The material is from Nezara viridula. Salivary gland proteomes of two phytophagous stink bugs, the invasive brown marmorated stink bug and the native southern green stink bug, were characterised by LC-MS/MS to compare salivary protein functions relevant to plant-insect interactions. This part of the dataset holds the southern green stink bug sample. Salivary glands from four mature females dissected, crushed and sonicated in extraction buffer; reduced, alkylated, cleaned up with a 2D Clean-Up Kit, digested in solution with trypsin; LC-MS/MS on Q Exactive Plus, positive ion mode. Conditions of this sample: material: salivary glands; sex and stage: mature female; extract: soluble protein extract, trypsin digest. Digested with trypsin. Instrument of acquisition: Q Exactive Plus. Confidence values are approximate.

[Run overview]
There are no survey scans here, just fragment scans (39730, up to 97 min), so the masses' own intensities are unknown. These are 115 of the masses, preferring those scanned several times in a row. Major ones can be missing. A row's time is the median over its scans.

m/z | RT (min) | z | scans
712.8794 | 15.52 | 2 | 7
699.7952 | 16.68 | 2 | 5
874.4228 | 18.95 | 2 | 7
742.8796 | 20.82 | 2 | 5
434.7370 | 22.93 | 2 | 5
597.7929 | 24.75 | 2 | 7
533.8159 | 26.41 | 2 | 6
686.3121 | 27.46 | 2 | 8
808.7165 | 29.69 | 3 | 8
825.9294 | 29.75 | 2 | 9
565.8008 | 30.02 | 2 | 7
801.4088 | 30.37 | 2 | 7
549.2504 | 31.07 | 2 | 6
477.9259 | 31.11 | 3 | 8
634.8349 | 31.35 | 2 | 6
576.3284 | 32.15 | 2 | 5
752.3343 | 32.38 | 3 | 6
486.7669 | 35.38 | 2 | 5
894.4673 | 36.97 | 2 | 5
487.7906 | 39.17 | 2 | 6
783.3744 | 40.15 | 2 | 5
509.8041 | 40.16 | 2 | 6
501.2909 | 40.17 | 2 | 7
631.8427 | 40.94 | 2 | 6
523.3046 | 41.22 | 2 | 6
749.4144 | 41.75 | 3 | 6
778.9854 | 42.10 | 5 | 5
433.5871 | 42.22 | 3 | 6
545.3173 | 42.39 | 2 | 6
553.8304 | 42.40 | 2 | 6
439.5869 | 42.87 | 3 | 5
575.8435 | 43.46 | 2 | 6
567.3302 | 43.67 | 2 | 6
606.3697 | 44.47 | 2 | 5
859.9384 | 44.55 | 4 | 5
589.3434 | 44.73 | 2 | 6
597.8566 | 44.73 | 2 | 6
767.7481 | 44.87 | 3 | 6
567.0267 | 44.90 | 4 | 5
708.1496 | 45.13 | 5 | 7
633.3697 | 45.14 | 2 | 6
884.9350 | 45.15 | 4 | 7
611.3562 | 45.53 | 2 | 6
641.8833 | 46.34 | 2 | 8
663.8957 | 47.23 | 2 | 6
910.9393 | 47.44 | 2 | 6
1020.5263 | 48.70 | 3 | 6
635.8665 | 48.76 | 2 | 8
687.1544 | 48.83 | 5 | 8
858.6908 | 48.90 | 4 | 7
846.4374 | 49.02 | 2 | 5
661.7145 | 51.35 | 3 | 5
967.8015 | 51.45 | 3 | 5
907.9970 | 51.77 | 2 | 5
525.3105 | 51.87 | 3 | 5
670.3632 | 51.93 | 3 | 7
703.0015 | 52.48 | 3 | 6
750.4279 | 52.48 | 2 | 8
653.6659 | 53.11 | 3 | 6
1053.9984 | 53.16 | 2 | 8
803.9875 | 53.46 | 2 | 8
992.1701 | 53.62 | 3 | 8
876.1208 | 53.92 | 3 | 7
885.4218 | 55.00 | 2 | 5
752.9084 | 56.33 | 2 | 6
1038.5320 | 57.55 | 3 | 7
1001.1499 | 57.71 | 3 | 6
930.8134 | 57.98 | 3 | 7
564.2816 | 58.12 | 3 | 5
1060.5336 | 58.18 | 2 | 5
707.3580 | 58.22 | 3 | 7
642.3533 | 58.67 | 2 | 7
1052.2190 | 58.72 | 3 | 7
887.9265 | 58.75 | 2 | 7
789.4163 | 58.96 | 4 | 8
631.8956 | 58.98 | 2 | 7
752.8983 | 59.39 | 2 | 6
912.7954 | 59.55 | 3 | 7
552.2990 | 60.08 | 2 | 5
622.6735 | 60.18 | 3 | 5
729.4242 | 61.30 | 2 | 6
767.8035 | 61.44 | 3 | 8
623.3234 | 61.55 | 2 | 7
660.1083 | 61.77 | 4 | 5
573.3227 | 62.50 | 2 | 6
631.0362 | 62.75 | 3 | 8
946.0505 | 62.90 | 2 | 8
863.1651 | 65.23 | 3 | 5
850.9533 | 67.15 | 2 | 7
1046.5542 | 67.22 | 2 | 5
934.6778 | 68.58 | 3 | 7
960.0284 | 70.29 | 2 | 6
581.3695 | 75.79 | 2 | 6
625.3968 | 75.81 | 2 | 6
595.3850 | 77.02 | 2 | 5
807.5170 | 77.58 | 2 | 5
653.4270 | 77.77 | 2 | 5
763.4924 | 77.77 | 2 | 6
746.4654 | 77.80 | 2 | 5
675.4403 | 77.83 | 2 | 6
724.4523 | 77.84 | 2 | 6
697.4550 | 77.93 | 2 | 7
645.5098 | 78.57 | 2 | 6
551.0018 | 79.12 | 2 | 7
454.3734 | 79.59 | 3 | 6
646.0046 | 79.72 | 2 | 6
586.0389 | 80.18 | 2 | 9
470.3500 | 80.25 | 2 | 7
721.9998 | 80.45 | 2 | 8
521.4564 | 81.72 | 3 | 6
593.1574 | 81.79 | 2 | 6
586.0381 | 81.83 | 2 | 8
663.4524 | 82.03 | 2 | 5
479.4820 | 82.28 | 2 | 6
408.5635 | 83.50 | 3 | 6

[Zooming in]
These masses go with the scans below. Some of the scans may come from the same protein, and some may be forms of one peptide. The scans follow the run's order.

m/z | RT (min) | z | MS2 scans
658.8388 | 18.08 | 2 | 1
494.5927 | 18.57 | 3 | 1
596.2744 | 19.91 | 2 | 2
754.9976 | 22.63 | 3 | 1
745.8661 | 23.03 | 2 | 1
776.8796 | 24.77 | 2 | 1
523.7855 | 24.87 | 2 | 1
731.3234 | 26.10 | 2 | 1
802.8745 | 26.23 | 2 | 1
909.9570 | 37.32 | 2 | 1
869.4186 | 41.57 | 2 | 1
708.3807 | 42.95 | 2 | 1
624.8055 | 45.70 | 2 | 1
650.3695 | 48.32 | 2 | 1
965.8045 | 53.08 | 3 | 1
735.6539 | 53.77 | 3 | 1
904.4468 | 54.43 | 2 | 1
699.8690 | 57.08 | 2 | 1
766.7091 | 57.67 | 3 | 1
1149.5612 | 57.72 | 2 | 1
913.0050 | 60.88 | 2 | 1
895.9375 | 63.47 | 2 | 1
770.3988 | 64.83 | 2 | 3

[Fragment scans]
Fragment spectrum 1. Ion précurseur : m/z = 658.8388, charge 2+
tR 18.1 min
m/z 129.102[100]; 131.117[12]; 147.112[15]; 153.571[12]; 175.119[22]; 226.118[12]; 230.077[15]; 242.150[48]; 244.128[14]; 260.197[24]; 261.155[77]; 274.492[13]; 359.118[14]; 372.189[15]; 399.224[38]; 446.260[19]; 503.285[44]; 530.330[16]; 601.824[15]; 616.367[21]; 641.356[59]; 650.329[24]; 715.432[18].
Labelled peaks:
129.102  y1-18
147.112  y1
230.077  b2
244.128  y2-17
261.155  y2
359.118  b3
372.189  y3-18
503.285  y4
616.367  y5
650.329  parent-17(2+)
715.432  y6
Plausible peptides:
1. DNEDKVILENK 99%
From: Phosphoribosylformylglycinamidine synthase (NEZAVI_LOCUS4577, A0A9P0E857)

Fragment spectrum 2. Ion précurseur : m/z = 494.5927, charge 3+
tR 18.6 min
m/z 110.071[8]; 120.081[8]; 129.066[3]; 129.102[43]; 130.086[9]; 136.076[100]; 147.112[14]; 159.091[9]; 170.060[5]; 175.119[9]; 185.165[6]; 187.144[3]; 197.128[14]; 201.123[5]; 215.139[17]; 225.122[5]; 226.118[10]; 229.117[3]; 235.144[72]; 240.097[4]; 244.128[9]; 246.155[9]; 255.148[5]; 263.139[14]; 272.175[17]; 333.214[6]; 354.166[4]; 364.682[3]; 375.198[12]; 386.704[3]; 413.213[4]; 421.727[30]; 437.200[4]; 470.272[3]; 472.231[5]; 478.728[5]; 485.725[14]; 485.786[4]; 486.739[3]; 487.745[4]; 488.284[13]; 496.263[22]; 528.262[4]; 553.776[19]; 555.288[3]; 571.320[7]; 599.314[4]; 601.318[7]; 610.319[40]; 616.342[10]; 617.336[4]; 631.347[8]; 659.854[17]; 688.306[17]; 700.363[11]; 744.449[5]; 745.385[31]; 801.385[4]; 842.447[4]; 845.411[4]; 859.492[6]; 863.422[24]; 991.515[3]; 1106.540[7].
Labelled peaks:
110.071  imm. H
129.102  y1-18
130.086  y1-17
136.076  imm. Y
147.112  y1
201.123  int. ID-28
229.117  int. ID
235.144  a2
244.128  int. DK
263.139  b2
333.214  y3
470.272  y4
487.745  y8-17(2+)
496.263  y8(2+)
553.776  y9(2+)
571.320  y5
601.318  y10-18(2+)
610.319  y10(2+)
659.854  y11(2+)
700.363  y6
845.411  y7-18
863.422  y7
991.515  y8
1106.540  y9
Plausible peptides:
1. YVIDKYETHSVK 99%
From: Phosphoribosylformylglycinamidine synthase (NEZAVI_LOCUS4577, A0A9P0E857)

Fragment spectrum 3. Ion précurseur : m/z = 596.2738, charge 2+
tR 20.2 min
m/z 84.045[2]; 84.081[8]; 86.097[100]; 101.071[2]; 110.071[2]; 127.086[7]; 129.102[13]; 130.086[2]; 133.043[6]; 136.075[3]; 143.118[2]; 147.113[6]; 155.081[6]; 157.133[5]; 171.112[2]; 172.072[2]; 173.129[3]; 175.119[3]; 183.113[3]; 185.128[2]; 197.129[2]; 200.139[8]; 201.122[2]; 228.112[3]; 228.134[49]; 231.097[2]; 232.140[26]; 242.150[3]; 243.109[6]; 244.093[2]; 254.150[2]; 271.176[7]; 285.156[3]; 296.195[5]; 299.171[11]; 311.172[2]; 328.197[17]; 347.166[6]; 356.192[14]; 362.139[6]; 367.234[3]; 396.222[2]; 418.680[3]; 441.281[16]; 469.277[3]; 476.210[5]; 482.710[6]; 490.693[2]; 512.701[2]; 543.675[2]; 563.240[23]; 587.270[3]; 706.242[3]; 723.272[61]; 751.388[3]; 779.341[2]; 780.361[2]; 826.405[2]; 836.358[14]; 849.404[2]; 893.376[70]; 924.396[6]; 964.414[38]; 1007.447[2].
Labelled peaks:
84.045  imm. E-18
86.097  imm. L/I
133.043  imm. C(cam)
143.118  int. GI-28
157.133  int. IA-28
171.112  int. GI
175.119  y1
185.128  int. IA
200.139  a3
228.134  b3
232.140  y2
242.150  int. GIA
271.176  a4
299.171  b4
328.197  a5
347.166  y3
356.192  b5
362.139  y6(2+)
418.680  y7(2+)
441.281  a6
469.277  b6
476.210  y4
482.710  y9(2+)
563.240  y5
587.270  parent-18(2+)
706.242  y6-17
723.272  y6
836.358  y7
893.376  y8
964.414  y9
Plausible peptides:
1. GGIAGIC[Carbamidomethyl]SEDGR 99%
From: Phosphoribosylformylglycinamidine synthase (NEZAVI_LOCUS4577, A0A9P0E857)

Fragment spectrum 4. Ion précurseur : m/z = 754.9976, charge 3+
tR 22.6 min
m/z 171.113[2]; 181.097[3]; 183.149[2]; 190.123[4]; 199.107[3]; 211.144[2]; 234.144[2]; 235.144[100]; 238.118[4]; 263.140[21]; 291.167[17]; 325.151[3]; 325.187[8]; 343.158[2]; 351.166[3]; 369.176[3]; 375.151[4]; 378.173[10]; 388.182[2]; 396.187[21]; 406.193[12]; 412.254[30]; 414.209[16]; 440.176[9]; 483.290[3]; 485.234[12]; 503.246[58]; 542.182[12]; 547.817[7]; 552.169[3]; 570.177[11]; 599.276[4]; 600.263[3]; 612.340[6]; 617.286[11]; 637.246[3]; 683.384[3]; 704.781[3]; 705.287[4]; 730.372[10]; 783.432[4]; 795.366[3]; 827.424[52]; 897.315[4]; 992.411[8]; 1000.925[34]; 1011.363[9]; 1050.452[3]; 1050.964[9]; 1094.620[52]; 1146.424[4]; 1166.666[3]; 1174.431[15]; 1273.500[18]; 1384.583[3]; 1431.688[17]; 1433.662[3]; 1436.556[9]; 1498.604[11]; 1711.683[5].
Labelled peaks:
171.113  int. PT-28
181.097  int. PT-18
183.149  int. PL-28
199.107  int. PT
211.144  int. PL
234.144  y2
235.144  a2
263.140  b2
291.167  y3
325.187  int. PLN
378.173  b3
388.182  y4-18
406.193  y4
414.209  y8(2+)
485.234  y5-18
503.246  y5
599.276  y6-18
600.263  y6-17
617.286  y6
637.246  b11(2+)
730.372  y7
827.424  y8
992.411  y18-17(2+)
1000.925  y18(2+)
1050.452  y19(2+)
1273.500  b11
1431.688  y13
1436.556  b12
Plausible peptides:
1. YVDDDSHPTENYPLNPN[Deamidated]GSK 99%
From: Phosphoribosylformylglycinamidine synthase (NEZAVI_LOCUS4577, A0A9P0E857)

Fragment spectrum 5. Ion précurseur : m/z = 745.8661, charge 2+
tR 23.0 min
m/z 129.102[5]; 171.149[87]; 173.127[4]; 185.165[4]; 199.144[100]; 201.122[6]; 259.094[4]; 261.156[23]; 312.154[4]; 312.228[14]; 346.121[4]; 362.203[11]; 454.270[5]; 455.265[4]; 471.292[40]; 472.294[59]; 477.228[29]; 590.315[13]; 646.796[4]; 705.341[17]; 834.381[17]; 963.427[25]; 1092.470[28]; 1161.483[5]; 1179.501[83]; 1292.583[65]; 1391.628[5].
Labelled peaks:
129.102  y1-18
171.149  a2
173.127  int. LS-28
199.144  b2
201.122  int. LS
259.094  int. EE
261.156  y2
312.228  b3
346.121  int. SEE
362.203  y3
477.228  y4
590.315  y5
646.796  y11(2+)
705.341  y6
834.381  y7
963.427  y8
1092.470  y9
1161.483  y10-18
1179.501  y10
1292.583  y11
Plausible peptides:
1. VVLSEEEDIDTNK 99%
From: Phosphoribosylformylglycinamidine synthase (NEZAVI_LOCUS4577, A0A9P0E857)

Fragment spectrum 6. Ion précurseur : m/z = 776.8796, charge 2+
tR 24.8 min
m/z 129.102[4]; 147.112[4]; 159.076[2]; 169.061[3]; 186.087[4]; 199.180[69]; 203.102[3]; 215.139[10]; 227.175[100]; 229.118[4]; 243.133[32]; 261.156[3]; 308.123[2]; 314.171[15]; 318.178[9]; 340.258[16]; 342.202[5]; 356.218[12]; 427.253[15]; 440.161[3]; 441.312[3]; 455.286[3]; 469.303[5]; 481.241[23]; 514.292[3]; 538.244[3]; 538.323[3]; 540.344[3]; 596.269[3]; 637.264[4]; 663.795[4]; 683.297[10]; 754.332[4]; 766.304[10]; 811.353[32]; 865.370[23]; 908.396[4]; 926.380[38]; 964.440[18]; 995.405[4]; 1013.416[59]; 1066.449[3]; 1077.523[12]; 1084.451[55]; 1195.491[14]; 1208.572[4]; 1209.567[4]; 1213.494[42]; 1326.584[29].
Labelled peaks:
129.102  y1-18
147.112  y1
159.076  int. AS
199.180  a2
215.139  int. IE-28
227.175  b2
243.133  int. IE
261.156  y2
314.171  int. IEA
318.178  y3
340.258  b3
356.218  int. LIE
427.253  int. LIEA
469.303  b4
481.241  y4
540.344  b5
596.269  y5
663.795  y13(2+)
683.297  y6
754.332  y7
811.353  y8
926.380  y9
995.405  y10-18
1013.416  y10
1066.449  y11-18
1084.451  y11
1195.491  y12-18
1213.494  y12
1326.584  y13
Plausible peptides:
1. ILIEASN[Deamidated]GASDYGNK 99%
From: Phosphoribosylformylglycinamidine synthase (NEZAVI_LOCUS4577, A0A9P0E857)

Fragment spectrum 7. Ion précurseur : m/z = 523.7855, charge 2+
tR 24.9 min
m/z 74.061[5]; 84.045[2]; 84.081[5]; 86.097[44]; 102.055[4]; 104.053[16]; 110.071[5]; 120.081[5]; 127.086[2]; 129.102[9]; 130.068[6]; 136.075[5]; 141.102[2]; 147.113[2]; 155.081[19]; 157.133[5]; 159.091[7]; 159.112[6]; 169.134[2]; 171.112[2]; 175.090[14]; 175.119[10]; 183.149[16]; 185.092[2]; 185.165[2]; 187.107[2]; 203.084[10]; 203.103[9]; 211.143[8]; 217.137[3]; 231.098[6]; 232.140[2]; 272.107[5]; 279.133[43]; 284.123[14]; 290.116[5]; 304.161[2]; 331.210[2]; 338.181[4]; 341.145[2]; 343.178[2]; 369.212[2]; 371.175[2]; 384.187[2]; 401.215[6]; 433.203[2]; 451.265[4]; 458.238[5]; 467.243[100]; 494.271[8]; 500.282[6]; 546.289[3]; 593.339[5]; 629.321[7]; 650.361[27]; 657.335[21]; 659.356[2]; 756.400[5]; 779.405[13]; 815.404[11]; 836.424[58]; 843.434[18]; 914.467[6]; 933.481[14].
Labelled peaks:
84.045  imm. E-18
86.097  imm. L/I
102.055  imm. E
127.086  int. PG-28
136.075  imm. Y
155.081  int. PG
175.119  y1
183.149  a2
211.143  b2
284.123  int. PGE
338.181  y2
341.145  int. PGEG
451.265  y3
458.238  y9-18(2+)
467.243  y9(2+)
593.339  y5
650.361  y6
779.405  y7
836.424  y8
933.481  y9
Plausible peptides:
1. LPGEGAALYR 99%
From: Phosphoribosylformylglycinamidine synthase (NEZAVI_LOCUS4577, A0A9P0E857)
Probable second peptide in the scan: MASVYYVGR (2+), giving b2 203.084, y2 232.140, b3 290.116, y3 331.210, y4 494.271, y5 657.335, y6 756.400, y7 843.434, y8 914.467

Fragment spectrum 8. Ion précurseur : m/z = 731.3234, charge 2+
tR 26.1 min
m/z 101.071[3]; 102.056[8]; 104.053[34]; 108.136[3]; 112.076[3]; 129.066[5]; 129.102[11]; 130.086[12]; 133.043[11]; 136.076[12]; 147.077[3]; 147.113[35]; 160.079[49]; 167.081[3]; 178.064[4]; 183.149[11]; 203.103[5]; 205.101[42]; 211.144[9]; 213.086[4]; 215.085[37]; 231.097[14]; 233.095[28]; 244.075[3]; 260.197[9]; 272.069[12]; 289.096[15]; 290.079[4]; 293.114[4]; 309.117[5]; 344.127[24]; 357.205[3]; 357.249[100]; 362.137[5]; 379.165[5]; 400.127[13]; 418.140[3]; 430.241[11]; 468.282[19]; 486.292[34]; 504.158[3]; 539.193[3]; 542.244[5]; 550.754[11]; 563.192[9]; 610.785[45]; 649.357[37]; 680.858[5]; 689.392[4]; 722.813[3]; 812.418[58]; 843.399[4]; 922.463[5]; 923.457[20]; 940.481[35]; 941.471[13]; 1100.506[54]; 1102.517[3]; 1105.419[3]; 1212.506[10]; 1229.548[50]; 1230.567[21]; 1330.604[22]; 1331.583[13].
Labelled peaks:
101.071  imm. Q
102.056  imm. E
104.053  imm. M
129.102  y1-18
130.086  y1-17
133.043  imm. C(cam)
136.076  imm. Y
147.113  y1
183.149  int. PI-28
203.103  int. TE-28
205.101  a2
211.144  int. PI
213.086  int. TE-18
215.085  b2-18
231.097  int. TE
233.095  b2
260.197  y2
272.069  int. EC[Carbamidomethyl]-18
289.096  int. C[Carbamidomethyl]Q
290.079  int. EC[Carbamidomethyl]
293.114  int. YE
344.127  b3-18
357.249  y3
362.137  b3
400.127  int. EC[Carbamidomethyl]Q-18
418.140  int. EC[Carbamidomethyl]Q
468.282  y4-18
486.292  y4
504.158  b4-18
542.244  y8-17(2+)
550.754  y8(2+)
649.357  y5
722.813  parent-17(2+)
812.418  y6
922.463  y7-18
923.457  y7-17
940.481  y7
1100.506  y8
1229.548  y9
1330.604  y10
Plausible peptides:
1. MTEC[Carbamidomethyl]QYYEPIK 99%
From: Phosphoribosylformylglycinamidine synthase (NEZAVI_LOCUS4577, A0A9P0E857)

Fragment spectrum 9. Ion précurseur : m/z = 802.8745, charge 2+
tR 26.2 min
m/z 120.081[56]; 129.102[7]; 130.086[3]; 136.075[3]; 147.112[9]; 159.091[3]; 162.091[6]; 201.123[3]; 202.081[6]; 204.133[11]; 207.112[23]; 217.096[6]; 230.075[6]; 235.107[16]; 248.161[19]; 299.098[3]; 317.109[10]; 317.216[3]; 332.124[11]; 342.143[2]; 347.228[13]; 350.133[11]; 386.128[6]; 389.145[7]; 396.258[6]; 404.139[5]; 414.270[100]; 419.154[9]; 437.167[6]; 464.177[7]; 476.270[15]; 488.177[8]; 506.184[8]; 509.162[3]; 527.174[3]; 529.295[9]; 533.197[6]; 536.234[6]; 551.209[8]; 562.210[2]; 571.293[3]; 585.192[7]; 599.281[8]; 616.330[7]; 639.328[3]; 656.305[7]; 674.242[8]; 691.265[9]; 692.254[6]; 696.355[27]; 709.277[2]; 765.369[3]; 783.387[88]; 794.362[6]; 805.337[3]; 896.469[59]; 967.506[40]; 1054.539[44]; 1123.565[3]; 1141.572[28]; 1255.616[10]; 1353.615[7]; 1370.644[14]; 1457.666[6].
Labelled peaks:
120.081  imm. F
129.102  y1-18
130.086  y1-17
136.075  imm. Y
147.112  y1
201.123  int. IS
202.081  int. NS
207.112  a2
217.096  b2-18
230.075  int. DN
235.107  b2
248.161  y2
299.098  int. SDN-18
317.109  int. SDN
332.124  b3-18
347.228  y3
350.133  b3
404.139  int. SDNS
437.167  int. SGYE
464.177  b4
476.270  y4
533.197  b5-18
551.209  b5
571.293  y11(2+)
639.328  y5
691.265  b7-18
692.254  b7-17
696.355  y6
709.277  b7
765.369  y7-18
783.387  y7
794.362  parent-17(2+)
805.337  b8-17
896.469  y8
967.506  y9
1054.539  y10
1123.565  y11-18
1141.572  y11
1255.616  y12
1353.615  y13-17
1370.644  y13
1457.666  y14
Plausible peptides:
1. FSDNSSAISGYEVTK 99%
From: Phosphoribosylformylglycinamidine synthase (NEZAVI_LOCUS4577, A0A9P0E857)

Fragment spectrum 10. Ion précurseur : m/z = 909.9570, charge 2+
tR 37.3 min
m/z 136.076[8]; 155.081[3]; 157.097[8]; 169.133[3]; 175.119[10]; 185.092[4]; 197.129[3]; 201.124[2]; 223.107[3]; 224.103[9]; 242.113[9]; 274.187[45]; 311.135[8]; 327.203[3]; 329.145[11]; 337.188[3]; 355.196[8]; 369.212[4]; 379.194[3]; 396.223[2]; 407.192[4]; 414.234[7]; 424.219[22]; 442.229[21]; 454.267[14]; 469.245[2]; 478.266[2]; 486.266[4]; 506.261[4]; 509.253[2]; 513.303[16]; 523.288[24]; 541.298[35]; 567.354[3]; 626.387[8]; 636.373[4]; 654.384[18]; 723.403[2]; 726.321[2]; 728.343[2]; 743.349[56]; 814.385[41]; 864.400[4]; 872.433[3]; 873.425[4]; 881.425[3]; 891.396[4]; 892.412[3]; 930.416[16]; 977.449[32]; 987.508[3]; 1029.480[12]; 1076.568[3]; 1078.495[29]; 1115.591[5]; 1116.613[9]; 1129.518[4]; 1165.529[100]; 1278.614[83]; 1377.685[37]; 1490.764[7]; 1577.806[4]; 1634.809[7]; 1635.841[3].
Labelled peaks:
136.076  imm. Y
155.081  int. PG
157.097  a2
175.119  y1
185.092  b2
201.124  int. SL
224.103  b3-18
242.113  b3
274.187  y2
311.135  b4-18
329.145  b4
355.196  int. PGSL
414.234  a5
424.219  b5-18
442.229  b5
454.267  int. PGSLV
469.245  y4-17
486.266  y4
513.303  a6
523.288  b6-18
541.298  b6
626.387  a7
636.373  b7-18
654.384  b7
723.403  b8-18
726.321  y6-17
743.349  y6
814.385  y7
977.449  y8
987.508  b10-18
1076.568  b11
1078.495  y9
1165.529  y10
1278.614  y11
1377.685  y12
1490.764  y13
1577.806  y14
1634.809  y15
Plausible peptides:
1. SPGSLVISTYAPC[Carbamidomethyl]PDVR 99%
From: Phosphoribosylformylglycinamidine synthase (NEZAVI_LOCUS4577, A0A9P0E857)

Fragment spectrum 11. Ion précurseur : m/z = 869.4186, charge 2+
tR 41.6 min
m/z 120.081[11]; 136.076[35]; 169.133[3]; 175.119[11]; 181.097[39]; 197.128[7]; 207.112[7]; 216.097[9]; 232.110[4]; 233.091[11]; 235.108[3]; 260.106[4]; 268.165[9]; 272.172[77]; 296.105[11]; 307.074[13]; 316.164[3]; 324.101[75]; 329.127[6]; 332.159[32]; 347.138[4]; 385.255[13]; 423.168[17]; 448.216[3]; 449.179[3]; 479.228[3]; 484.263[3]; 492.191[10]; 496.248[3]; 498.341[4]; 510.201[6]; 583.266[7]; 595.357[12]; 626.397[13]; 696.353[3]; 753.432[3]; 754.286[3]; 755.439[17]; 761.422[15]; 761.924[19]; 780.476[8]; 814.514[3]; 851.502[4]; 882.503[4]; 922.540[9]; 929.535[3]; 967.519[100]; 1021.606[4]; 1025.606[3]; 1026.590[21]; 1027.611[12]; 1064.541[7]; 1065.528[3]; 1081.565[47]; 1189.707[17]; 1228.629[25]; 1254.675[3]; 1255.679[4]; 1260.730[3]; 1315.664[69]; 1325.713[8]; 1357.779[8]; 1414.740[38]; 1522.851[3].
Labelled peaks:
120.081  imm. F
136.076  imm. Y
175.119  y1
232.110  int. C[Carbamidomethyl]V-28
260.106  int. C[Carbamidomethyl]V
272.172  y2
296.105  a2
324.101  b2
329.127  int. C[Carbamidomethyl]VS-18
347.138  int. C[Carbamidomethyl]VS
385.255  y3
423.168  b3
448.216  int. VSFN
484.263  y8(2+)
492.191  b4-18
498.341  y4
510.201  b4
626.397  y5
696.353  int. PDEQLI
754.286  b6-17
755.439  y6
967.519  y8
1064.541  y9-17
1081.565  y9
1228.629  y10
1315.664  y11
1414.740  y12
Plausible peptides:
1. YC[Carbamidomethyl]VSFNPDEQLIPR 99%
From: Phosphoribosylformylglycinamidine synthase (NEZAVI_LOCUS4577, A0A9P0E857)
Probable second peptide in the scan: YAFPAPAVAAPVVAAPAR (2+), giving b2 235.108, b4 479.228, y8 780.476, y10 922.540, y13 1189.707

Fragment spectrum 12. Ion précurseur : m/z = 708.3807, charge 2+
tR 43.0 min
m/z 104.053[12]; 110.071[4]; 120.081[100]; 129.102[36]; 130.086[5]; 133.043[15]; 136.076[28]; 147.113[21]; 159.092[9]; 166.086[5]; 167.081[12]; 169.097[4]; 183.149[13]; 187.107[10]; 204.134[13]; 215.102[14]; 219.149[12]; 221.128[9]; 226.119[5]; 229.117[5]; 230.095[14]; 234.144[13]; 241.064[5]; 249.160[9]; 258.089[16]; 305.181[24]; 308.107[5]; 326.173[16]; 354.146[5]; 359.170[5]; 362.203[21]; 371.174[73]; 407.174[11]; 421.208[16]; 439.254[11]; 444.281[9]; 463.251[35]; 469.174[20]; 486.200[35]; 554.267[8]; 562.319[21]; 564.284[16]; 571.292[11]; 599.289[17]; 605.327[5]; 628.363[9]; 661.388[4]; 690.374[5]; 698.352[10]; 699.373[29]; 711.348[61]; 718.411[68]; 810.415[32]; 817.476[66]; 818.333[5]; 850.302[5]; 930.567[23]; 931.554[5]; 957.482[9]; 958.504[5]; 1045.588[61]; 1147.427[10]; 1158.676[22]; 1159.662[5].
Labelled peaks:
129.102  y1-18
130.086  y1-17
133.043  a1
147.113  y1
187.107  y2-17
204.134  y2
229.117  int. ID
230.095  a2
258.089  b2
305.181  y3
326.173  int. PID
362.203  y4
371.174  b3
439.254  int. PIDI
463.251  y5
486.200  b4
562.319  y6
571.292  a5
599.289  b5
628.363  y13(2+)
661.388  y7
698.352  b6
699.373  parent-18(2+)
718.411  y8
817.476  y9
930.567  y10
1045.588  y11
1158.676  y12
Plausible peptides:
1. C[Carbamidomethyl]PIDIVGVVTGTGK 99%
From: Phosphoribosylformylglycinamidine synthase (NEZAVI_LOCUS4577, A0A9P0E857)

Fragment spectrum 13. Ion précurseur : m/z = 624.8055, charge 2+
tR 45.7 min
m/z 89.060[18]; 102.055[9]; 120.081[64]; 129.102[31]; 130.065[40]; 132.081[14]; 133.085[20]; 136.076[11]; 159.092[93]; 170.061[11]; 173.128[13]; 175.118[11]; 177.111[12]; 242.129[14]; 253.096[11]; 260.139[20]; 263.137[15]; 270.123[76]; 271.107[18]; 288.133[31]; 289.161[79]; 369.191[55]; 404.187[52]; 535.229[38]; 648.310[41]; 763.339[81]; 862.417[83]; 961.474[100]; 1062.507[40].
Labelled peaks:
159.092  imm. W
175.118  y1
260.139  a2
270.123  b2-18
288.133  b2
289.161  y3
369.191  b3-18
404.187  y4
535.229  y5
648.310  y6
763.339  y7
862.417  y8
961.474  y9
1062.507  y10
Plausible peptides:
1. WTVVDLMN[Deamidated]GGR 99%
From: Phosphoribosylformylglycinamidine synthase (NEZAVI_LOCUS4577, A0A9P0E857)

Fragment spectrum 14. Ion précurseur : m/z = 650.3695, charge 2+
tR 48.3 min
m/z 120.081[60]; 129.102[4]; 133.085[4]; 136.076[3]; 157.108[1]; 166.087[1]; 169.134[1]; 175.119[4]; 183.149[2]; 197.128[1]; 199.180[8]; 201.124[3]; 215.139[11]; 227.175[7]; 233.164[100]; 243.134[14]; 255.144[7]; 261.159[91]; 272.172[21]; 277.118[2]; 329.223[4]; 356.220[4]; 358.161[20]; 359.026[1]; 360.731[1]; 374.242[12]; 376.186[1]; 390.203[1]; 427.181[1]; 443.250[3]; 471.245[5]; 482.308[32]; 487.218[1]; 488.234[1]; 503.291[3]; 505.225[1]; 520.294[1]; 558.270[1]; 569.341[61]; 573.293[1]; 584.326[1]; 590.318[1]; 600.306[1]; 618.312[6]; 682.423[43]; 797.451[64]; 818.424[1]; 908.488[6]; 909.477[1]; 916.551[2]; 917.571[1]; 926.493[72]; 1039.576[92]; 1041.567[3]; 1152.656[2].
Labelled peaks:
120.081  imm. F
157.108  y1-18
175.119  y1
199.180  int. LL-28
201.124  int. IS
215.139  int. LE-28
227.175  int. LL
233.164  a2
243.134  int. LE
255.144  y2-17
261.159  b2
272.172  y2
356.220  int. LLE
358.161  int. LED
374.242  b3
471.245  int. LLED
482.308  y4
503.291  b4
520.294  y9(2+)
569.341  y5
590.318  a5
600.306  b5-18
618.312  b5
682.423  y6
797.451  y7
818.424  b7
908.488  y8-18
926.493  y8
1039.576  y9
1152.656  y10
Plausible peptides:
1. FLLEDISPIPR 99%
From: Phosphoribosylformylglycinamidine synthase (NEZAVI_LOCUS4577, A0A9P0E857)

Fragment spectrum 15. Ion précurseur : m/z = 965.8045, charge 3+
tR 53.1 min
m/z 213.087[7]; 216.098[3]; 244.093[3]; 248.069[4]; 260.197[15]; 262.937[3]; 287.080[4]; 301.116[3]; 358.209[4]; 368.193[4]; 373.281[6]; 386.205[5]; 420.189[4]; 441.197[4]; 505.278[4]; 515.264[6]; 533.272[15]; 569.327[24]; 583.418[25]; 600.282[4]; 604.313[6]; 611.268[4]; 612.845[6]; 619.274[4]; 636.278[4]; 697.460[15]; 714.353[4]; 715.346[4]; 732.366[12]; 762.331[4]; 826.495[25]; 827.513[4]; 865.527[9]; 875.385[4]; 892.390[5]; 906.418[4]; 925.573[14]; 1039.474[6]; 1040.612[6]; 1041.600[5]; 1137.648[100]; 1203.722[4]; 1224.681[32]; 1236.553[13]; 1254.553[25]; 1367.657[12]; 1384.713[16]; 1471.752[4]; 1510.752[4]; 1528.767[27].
Labelled peaks:
213.087  int. PD
216.098  int. SQ
244.093  int. EN
248.069  int. SC[Carbamidomethyl]
260.197  y2
358.209  a5
368.193  b5-18
373.281  y3
386.205  b5
441.197  int. PDVE
505.278  a6
515.264  b6-18
533.272  b6
569.327  y10(2+)
583.418  y5
604.313  b7
612.845  y11(2+)
697.460  y6
714.353  b8-18
715.346  b8-17
732.366  b8
826.495  y7
892.390  b9
925.573  y8
1039.474  b10
1040.612  y9
1137.648  y10
1224.681  y11
1236.553  b12-18
1254.553  b12
1367.657  b13
1384.713  y12
1471.752  y13
1510.752  y14-18
1528.767  y14
Plausible peptides:
1. LGGSAFAQC[Carbamidomethyl]FSQIGSC[Carbamidomethyl]SPDVENPLLLK 99%
From: Phosphoribosylformylglycinamidine synthase (NEZAVI_LOCUS4577, A0A9P0E857)

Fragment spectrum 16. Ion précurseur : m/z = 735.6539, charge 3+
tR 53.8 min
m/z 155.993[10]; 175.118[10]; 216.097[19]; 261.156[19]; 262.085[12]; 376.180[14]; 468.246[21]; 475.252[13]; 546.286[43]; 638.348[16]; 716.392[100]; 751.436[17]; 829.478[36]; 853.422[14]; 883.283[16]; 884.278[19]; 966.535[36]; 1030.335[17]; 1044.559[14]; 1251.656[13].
Labelled peaks:
216.097  int. QS
261.156  y3
262.085  b2
376.180  y4
475.252  y5
546.286  y6
716.392  y8
829.478  y9
883.283  b7
1030.335  b8
1044.559  y11
Plausible peptides:
1. TC[Carbamidomethyl]QSMC[Carbamidomethyl]DFMSQLGIAVDGGK 99%
From: Phosphoribosylformylglycinamidine synthase (NEZAVI_LOCUS4577, A0A9P0E857)

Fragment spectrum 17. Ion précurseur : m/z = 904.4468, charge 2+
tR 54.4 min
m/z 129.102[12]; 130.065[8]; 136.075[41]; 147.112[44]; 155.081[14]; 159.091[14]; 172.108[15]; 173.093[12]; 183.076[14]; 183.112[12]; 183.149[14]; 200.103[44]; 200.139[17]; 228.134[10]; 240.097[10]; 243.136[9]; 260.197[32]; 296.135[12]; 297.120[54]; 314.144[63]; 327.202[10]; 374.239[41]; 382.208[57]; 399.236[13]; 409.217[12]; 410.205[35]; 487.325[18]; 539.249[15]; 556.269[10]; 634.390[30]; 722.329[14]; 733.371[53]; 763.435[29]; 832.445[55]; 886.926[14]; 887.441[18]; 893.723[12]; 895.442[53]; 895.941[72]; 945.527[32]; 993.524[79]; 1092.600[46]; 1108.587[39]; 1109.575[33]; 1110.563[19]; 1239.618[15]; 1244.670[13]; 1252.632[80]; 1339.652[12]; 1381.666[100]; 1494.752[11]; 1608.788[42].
Labelled peaks:
129.102  y1-18
147.112  y1
172.108  a2
183.076  b2-17
200.103  b2
200.139  int. NI-28
228.134  int. NI
243.136  int. IE
260.197  y2
296.135  b3-18
297.120  b3-17
314.144  b3
374.239  y3
409.217  b4-18
410.205  b4-17
487.325  y4
539.249  b5-17
556.269  b5
634.390  y5
763.435  y6
895.442  parent-18(2+)
895.941  parent-17(2+)
993.524  y8
1092.600  y9
1252.632  y10
1381.666  y11
1494.752  y12
1608.788  y13
Plausible peptides:
1. QANIEC[Carbamidomethyl]VTEEFLNLK 99%
From: Phosphoribosylformylglycinamidine synthase (NEZAVI_LOCUS4577, A0A9P0E857)

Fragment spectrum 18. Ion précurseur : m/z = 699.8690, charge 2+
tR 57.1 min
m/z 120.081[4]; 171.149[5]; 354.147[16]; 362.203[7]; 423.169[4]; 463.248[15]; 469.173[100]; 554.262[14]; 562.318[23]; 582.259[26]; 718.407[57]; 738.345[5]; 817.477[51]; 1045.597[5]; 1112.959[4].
Compared with scan 12, this peptide measures about 17.02 Da lighter. Recurring here: that scan's y4, y5, y6, y8, y9 and y11. Shifted by that mass: that scan's b3 to 354.147, b4 to 469.173, b5 to 582.259.
Labelled peaks:
354.147  b3
362.203  y4
463.248  y5
469.173  b4
554.262  a5
562.318  y6
582.259  b5
718.407  y8
738.345  b7
817.477  y9
1045.597  y11
Plausible peptides:
1. C[Pyro-carbamidomethyl]PIDIVGVVTGTGK 70%
From: Phosphoribosylformylglycinamidine synthase (NEZAVI_LOCUS4577, A0A9P0E857), if the peptide is right

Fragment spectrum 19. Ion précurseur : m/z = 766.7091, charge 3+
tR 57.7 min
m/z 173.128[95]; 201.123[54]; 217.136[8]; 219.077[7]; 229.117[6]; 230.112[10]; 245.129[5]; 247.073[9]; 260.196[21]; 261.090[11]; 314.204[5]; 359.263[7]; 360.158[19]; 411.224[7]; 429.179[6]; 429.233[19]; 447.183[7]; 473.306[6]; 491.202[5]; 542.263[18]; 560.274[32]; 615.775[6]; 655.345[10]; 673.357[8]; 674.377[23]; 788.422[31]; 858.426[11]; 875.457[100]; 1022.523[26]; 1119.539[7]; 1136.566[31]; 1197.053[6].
Labelled peaks:
173.128  a2
201.123  b2
217.136  int. MI-28
219.077  int. DM-28
229.117  int. ID
230.112  int. TQ
245.129  int. MI
247.073  int. DM
260.196  y2
261.090  int. ME
314.204  b3
359.263  y3
360.158  int. IDM
411.224  b4-18
429.233  b4
473.306  y4
542.263  b5-18
560.274  b5
655.345  b6-18
673.357  b6
674.377  y6
788.422  y7
858.426  y8-17
875.457  y8
1022.523  y9
1119.539  y10-17
1136.566  y10
Plausible peptides:
1. SLIDMIMETQNFSNSNNVIK 99%
From: Phosphoribosylformylglycinamidine synthase (NEZAVI_LOCUS4577, A0A9P0E857)

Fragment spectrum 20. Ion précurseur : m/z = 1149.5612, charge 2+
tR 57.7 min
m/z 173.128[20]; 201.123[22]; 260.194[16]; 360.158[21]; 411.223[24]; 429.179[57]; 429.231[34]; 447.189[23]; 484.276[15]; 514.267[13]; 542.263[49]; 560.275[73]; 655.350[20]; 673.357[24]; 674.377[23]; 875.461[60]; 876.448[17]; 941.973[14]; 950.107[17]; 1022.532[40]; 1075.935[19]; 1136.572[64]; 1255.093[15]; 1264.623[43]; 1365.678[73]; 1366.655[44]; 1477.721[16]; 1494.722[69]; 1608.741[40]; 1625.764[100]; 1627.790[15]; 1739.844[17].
Same neutral mass as scan 19, in a different charge state and at about the same time. Shared peaks include that scan's b4, b5, b6, y2, y6, y8, y9 and y10.
Labelled peaks:
173.128  a2
201.123  b2
260.194  y2
360.158  int. IDM
411.223  b4-18
429.231  b4
542.263  b5-18
560.275  b5
655.350  b6-18
673.357  b6
674.377  y6
875.461  y8
1022.532  y9
1136.572  y10
1264.623  y11
1365.678  y12
1494.722  y13
1608.741  y14-17
1625.764  y14
Plausible peptides:
1. SLIDMIMETQNFSNSNNVIK 99%
From: Phosphoribosylformylglycinamidine synthase (NEZAVI_LOCUS4577, A0A9P0E857)

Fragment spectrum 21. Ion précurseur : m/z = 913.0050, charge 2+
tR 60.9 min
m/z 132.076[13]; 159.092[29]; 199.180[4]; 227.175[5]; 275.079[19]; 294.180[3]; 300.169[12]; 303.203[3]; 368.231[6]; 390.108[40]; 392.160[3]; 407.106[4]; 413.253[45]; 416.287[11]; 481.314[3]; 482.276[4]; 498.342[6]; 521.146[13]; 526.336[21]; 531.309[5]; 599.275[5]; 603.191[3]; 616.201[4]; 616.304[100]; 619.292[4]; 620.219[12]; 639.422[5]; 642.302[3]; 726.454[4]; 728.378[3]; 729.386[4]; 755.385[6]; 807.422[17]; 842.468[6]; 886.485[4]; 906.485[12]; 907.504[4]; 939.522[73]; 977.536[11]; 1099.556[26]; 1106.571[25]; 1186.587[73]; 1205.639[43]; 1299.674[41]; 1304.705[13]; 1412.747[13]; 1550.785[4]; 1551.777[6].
Labelled peaks:
159.092  imm. W
199.180  a2
227.175  b2
300.169  int. LW
413.253  b3
498.342  a4
526.336  b4
599.275  y5-17
616.304  y5
639.422  b5
726.454  b6
729.386  y6
842.468  y7
886.485  b7
939.522  y8
1099.556  y9
1186.587  y10
1299.674  y11
1412.747  y12
Plausible peptides:
1. LLWLLSC[Carbamidomethyl]PLIPENTR 99%
From: Phosphoribosylformylglycinamidine synthase (NEZAVI_LOCUS4577, A0A9P0E857)
Probable second peptide in the scan: NC[Carbamidomethyl]DMVVEAVFEDLGVK (2+), giving b2 275.079, y3 303.203, b3 390.108, y4 416.287, b4 521.146, y5 531.309, b5 620.219, y7 807.422, y8 906.485, y10 1106.571, y11 1205.639, y12 1304.705

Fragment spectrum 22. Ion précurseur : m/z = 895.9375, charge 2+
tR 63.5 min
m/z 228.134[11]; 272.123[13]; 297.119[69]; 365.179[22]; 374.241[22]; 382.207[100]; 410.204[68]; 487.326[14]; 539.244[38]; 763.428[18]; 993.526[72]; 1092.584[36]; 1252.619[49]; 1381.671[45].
Compared with scan 17, this peptide measures about 17.02 Da lighter. Shared peaks include scan 17's y3, y4, y6, y8, y9, y10 and y11. Shifted by that mass: scan 17's b3 to 297.119, b5 to 539.244.
Labelled peaks:
228.134  int. NI
297.119  b3
374.241  y3
382.207  a4
410.204  b4
487.326  y4
539.244  b5
763.428  y6
993.526  y8
1092.584  y9
1252.619  y10
1381.671  y11
Plausible peptides:
1. [Gln->pyro-Glu]-QANIEC[Carbamidomethyl]VTEEFLNLK 99%
From: Phosphoribosylformylglycinamidine synthase (NEZAVI_LOCUS4577, A0A9P0E857)

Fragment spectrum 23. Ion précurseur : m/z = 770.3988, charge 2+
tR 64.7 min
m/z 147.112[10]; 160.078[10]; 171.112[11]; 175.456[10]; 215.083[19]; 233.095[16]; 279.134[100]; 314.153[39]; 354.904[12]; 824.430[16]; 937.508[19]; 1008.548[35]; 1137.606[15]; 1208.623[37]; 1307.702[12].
Labelled peaks:
147.112  y1
171.112  int. VA
215.083  b2-18
233.095  b2
314.153  b3-18
824.430  y7
937.508  y8
1008.548  y9
1137.606  y10
1208.623  y11
1307.702  y12
Plausible peptides:
1. MTVAEALTNLMFAK 99%
From: Phosphoribosylformylglycinamidine synthase (NEZAVI_LOCUS4577, A0A9P0E857)

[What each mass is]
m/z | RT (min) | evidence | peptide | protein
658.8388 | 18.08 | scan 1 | DNEDKVILENK | Phosphoribosylformylglycinamidine synthase (A0A9P0E857)
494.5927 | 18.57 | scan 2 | YVIDKYETHSVK | Phosphoribosylformylglycinamidine synthase (A0A9P0E857)
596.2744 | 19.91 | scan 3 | GGIAGIC[Carbamidomethyl]SEDGR | Phosphoribosylformylglycinamidine synthase (A0A9P0E857)
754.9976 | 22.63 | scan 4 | YVDDDSHPTENYPLNPN[Deamidated]GSK | Phosphoribosylformylglycinamidine synthase (A0A9P0E857)
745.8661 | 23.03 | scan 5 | VVLSEEEDIDTNK | Phosphoribosylformylglycinamidine synthase (A0A9P0E857)
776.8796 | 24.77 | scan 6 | ILIEASN[Deamidated]GASDYGNK | Phosphoribosylformylglycinamidine synthase (A0A9P0E857)
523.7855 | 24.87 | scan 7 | LPGEGAALYR | Phosphoribosylformylglycinamidine synthase (A0A9P0E857)
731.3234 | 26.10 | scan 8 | MTEC[Carbamidomethyl]QYYEPIK | Phosphoribosylformylglycinamidine synthase (A0A9P0E857)
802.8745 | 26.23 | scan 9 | FSDNSSAISGYEVTK | Phosphoribosylformylglycinamidine synthase (A0A9P0E857)
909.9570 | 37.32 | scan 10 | SPGSLVISTYAPC[Carbamidomethyl]PDVR | Phosphoribosylformylglycinamidine synthase (A0A9P0E857)
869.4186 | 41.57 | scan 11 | YC[Carbamidomethyl]VSFNPDEQLIPR | Phosphoribosylformylglycinamidine synthase (A0A9P0E857)
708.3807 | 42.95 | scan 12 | C[Carbamidomethyl]PIDIVGVVTGTGK | Phosphoribosylformylglycinamidine synthase (A0A9P0E857)
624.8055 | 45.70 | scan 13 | WTVVDLMN[Deamidated]GGR | Phosphoribosylformylglycinamidine synthase (A0A9P0E857)
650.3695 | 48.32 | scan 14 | FLLEDISPIPR | Phosphoribosylformylglycinamidine synthase (A0A9P0E857)
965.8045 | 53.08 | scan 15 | LGGSAFAQC[Carbamidomethyl]FSQIGSC[Carbamidomethyl]SPDVENPLLLK | Phosphoribosylformylglycinamidine synthase (A0A9P0E857)
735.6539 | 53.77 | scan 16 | TC[Carbamidomethyl]QSMC[Carbamidomethyl]DFMSQLGIAVDGGK | Phosphoribosylformylglycinamidine synthase (A0A9P0E857)
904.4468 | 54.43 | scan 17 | QANIEC[Carbamidomethyl]VTEEFLNLK | Phosphoribosylformylglycinamidine synthase (A0A9P0E857)
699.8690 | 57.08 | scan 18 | C[Pyro-carbamidomethyl]PIDIVGVVTGTGK (uncertain) | Phosphoribosylformylglycinamidine synthase (A0A9P0E857), if the peptide is right
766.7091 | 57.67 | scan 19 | SLIDMIMETQNFSNSNNVIK | Phosphoribosylformylglycinamidine synthase (A0A9P0E857)
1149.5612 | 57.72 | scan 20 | SLIDMIMETQNFSNSNNVIK | Phosphoribosylformylglycinamidine synthase (A0A9P0E857)
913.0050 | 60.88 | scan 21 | LLWLLSC[Carbamidomethyl]PLIPENTR | Phosphoribosylformylglycinamidine synthase (A0A9P0E857)
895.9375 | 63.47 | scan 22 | [Gln->pyro-Glu]-QANIEC[Carbamidomethyl]VTEEFLNLK | Phosphoribosylformylglycinamidine synthase (A0A9P0E857)
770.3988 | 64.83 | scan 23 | MTVAEALTNLMFAK | Phosphoribosylformylglycinamidine synthase (A0A9P0E857)

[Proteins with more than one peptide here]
- Scans 1, 2, 3, 4, 5, 6, 7, 8, 9, 10, 11, 12, 13, 14, 15, 16, 17, 19, 20, 21, 22 and 23: 20 peptides of Phosphoribosylformylglycinamidine synthase (NEZAVI_LOCUS4577, A0A9P0E857). These scans cover residues 56-70, 147-157, 168-178, 247-281, 379-393, 581-607, 637-647, 738-751, 770-799, 815-831, 860-886, 959-970, 990-1000, 1019-1033, 1040-1053 and 1252-1283 of its 1330 residues. Scan 18 may belong here too.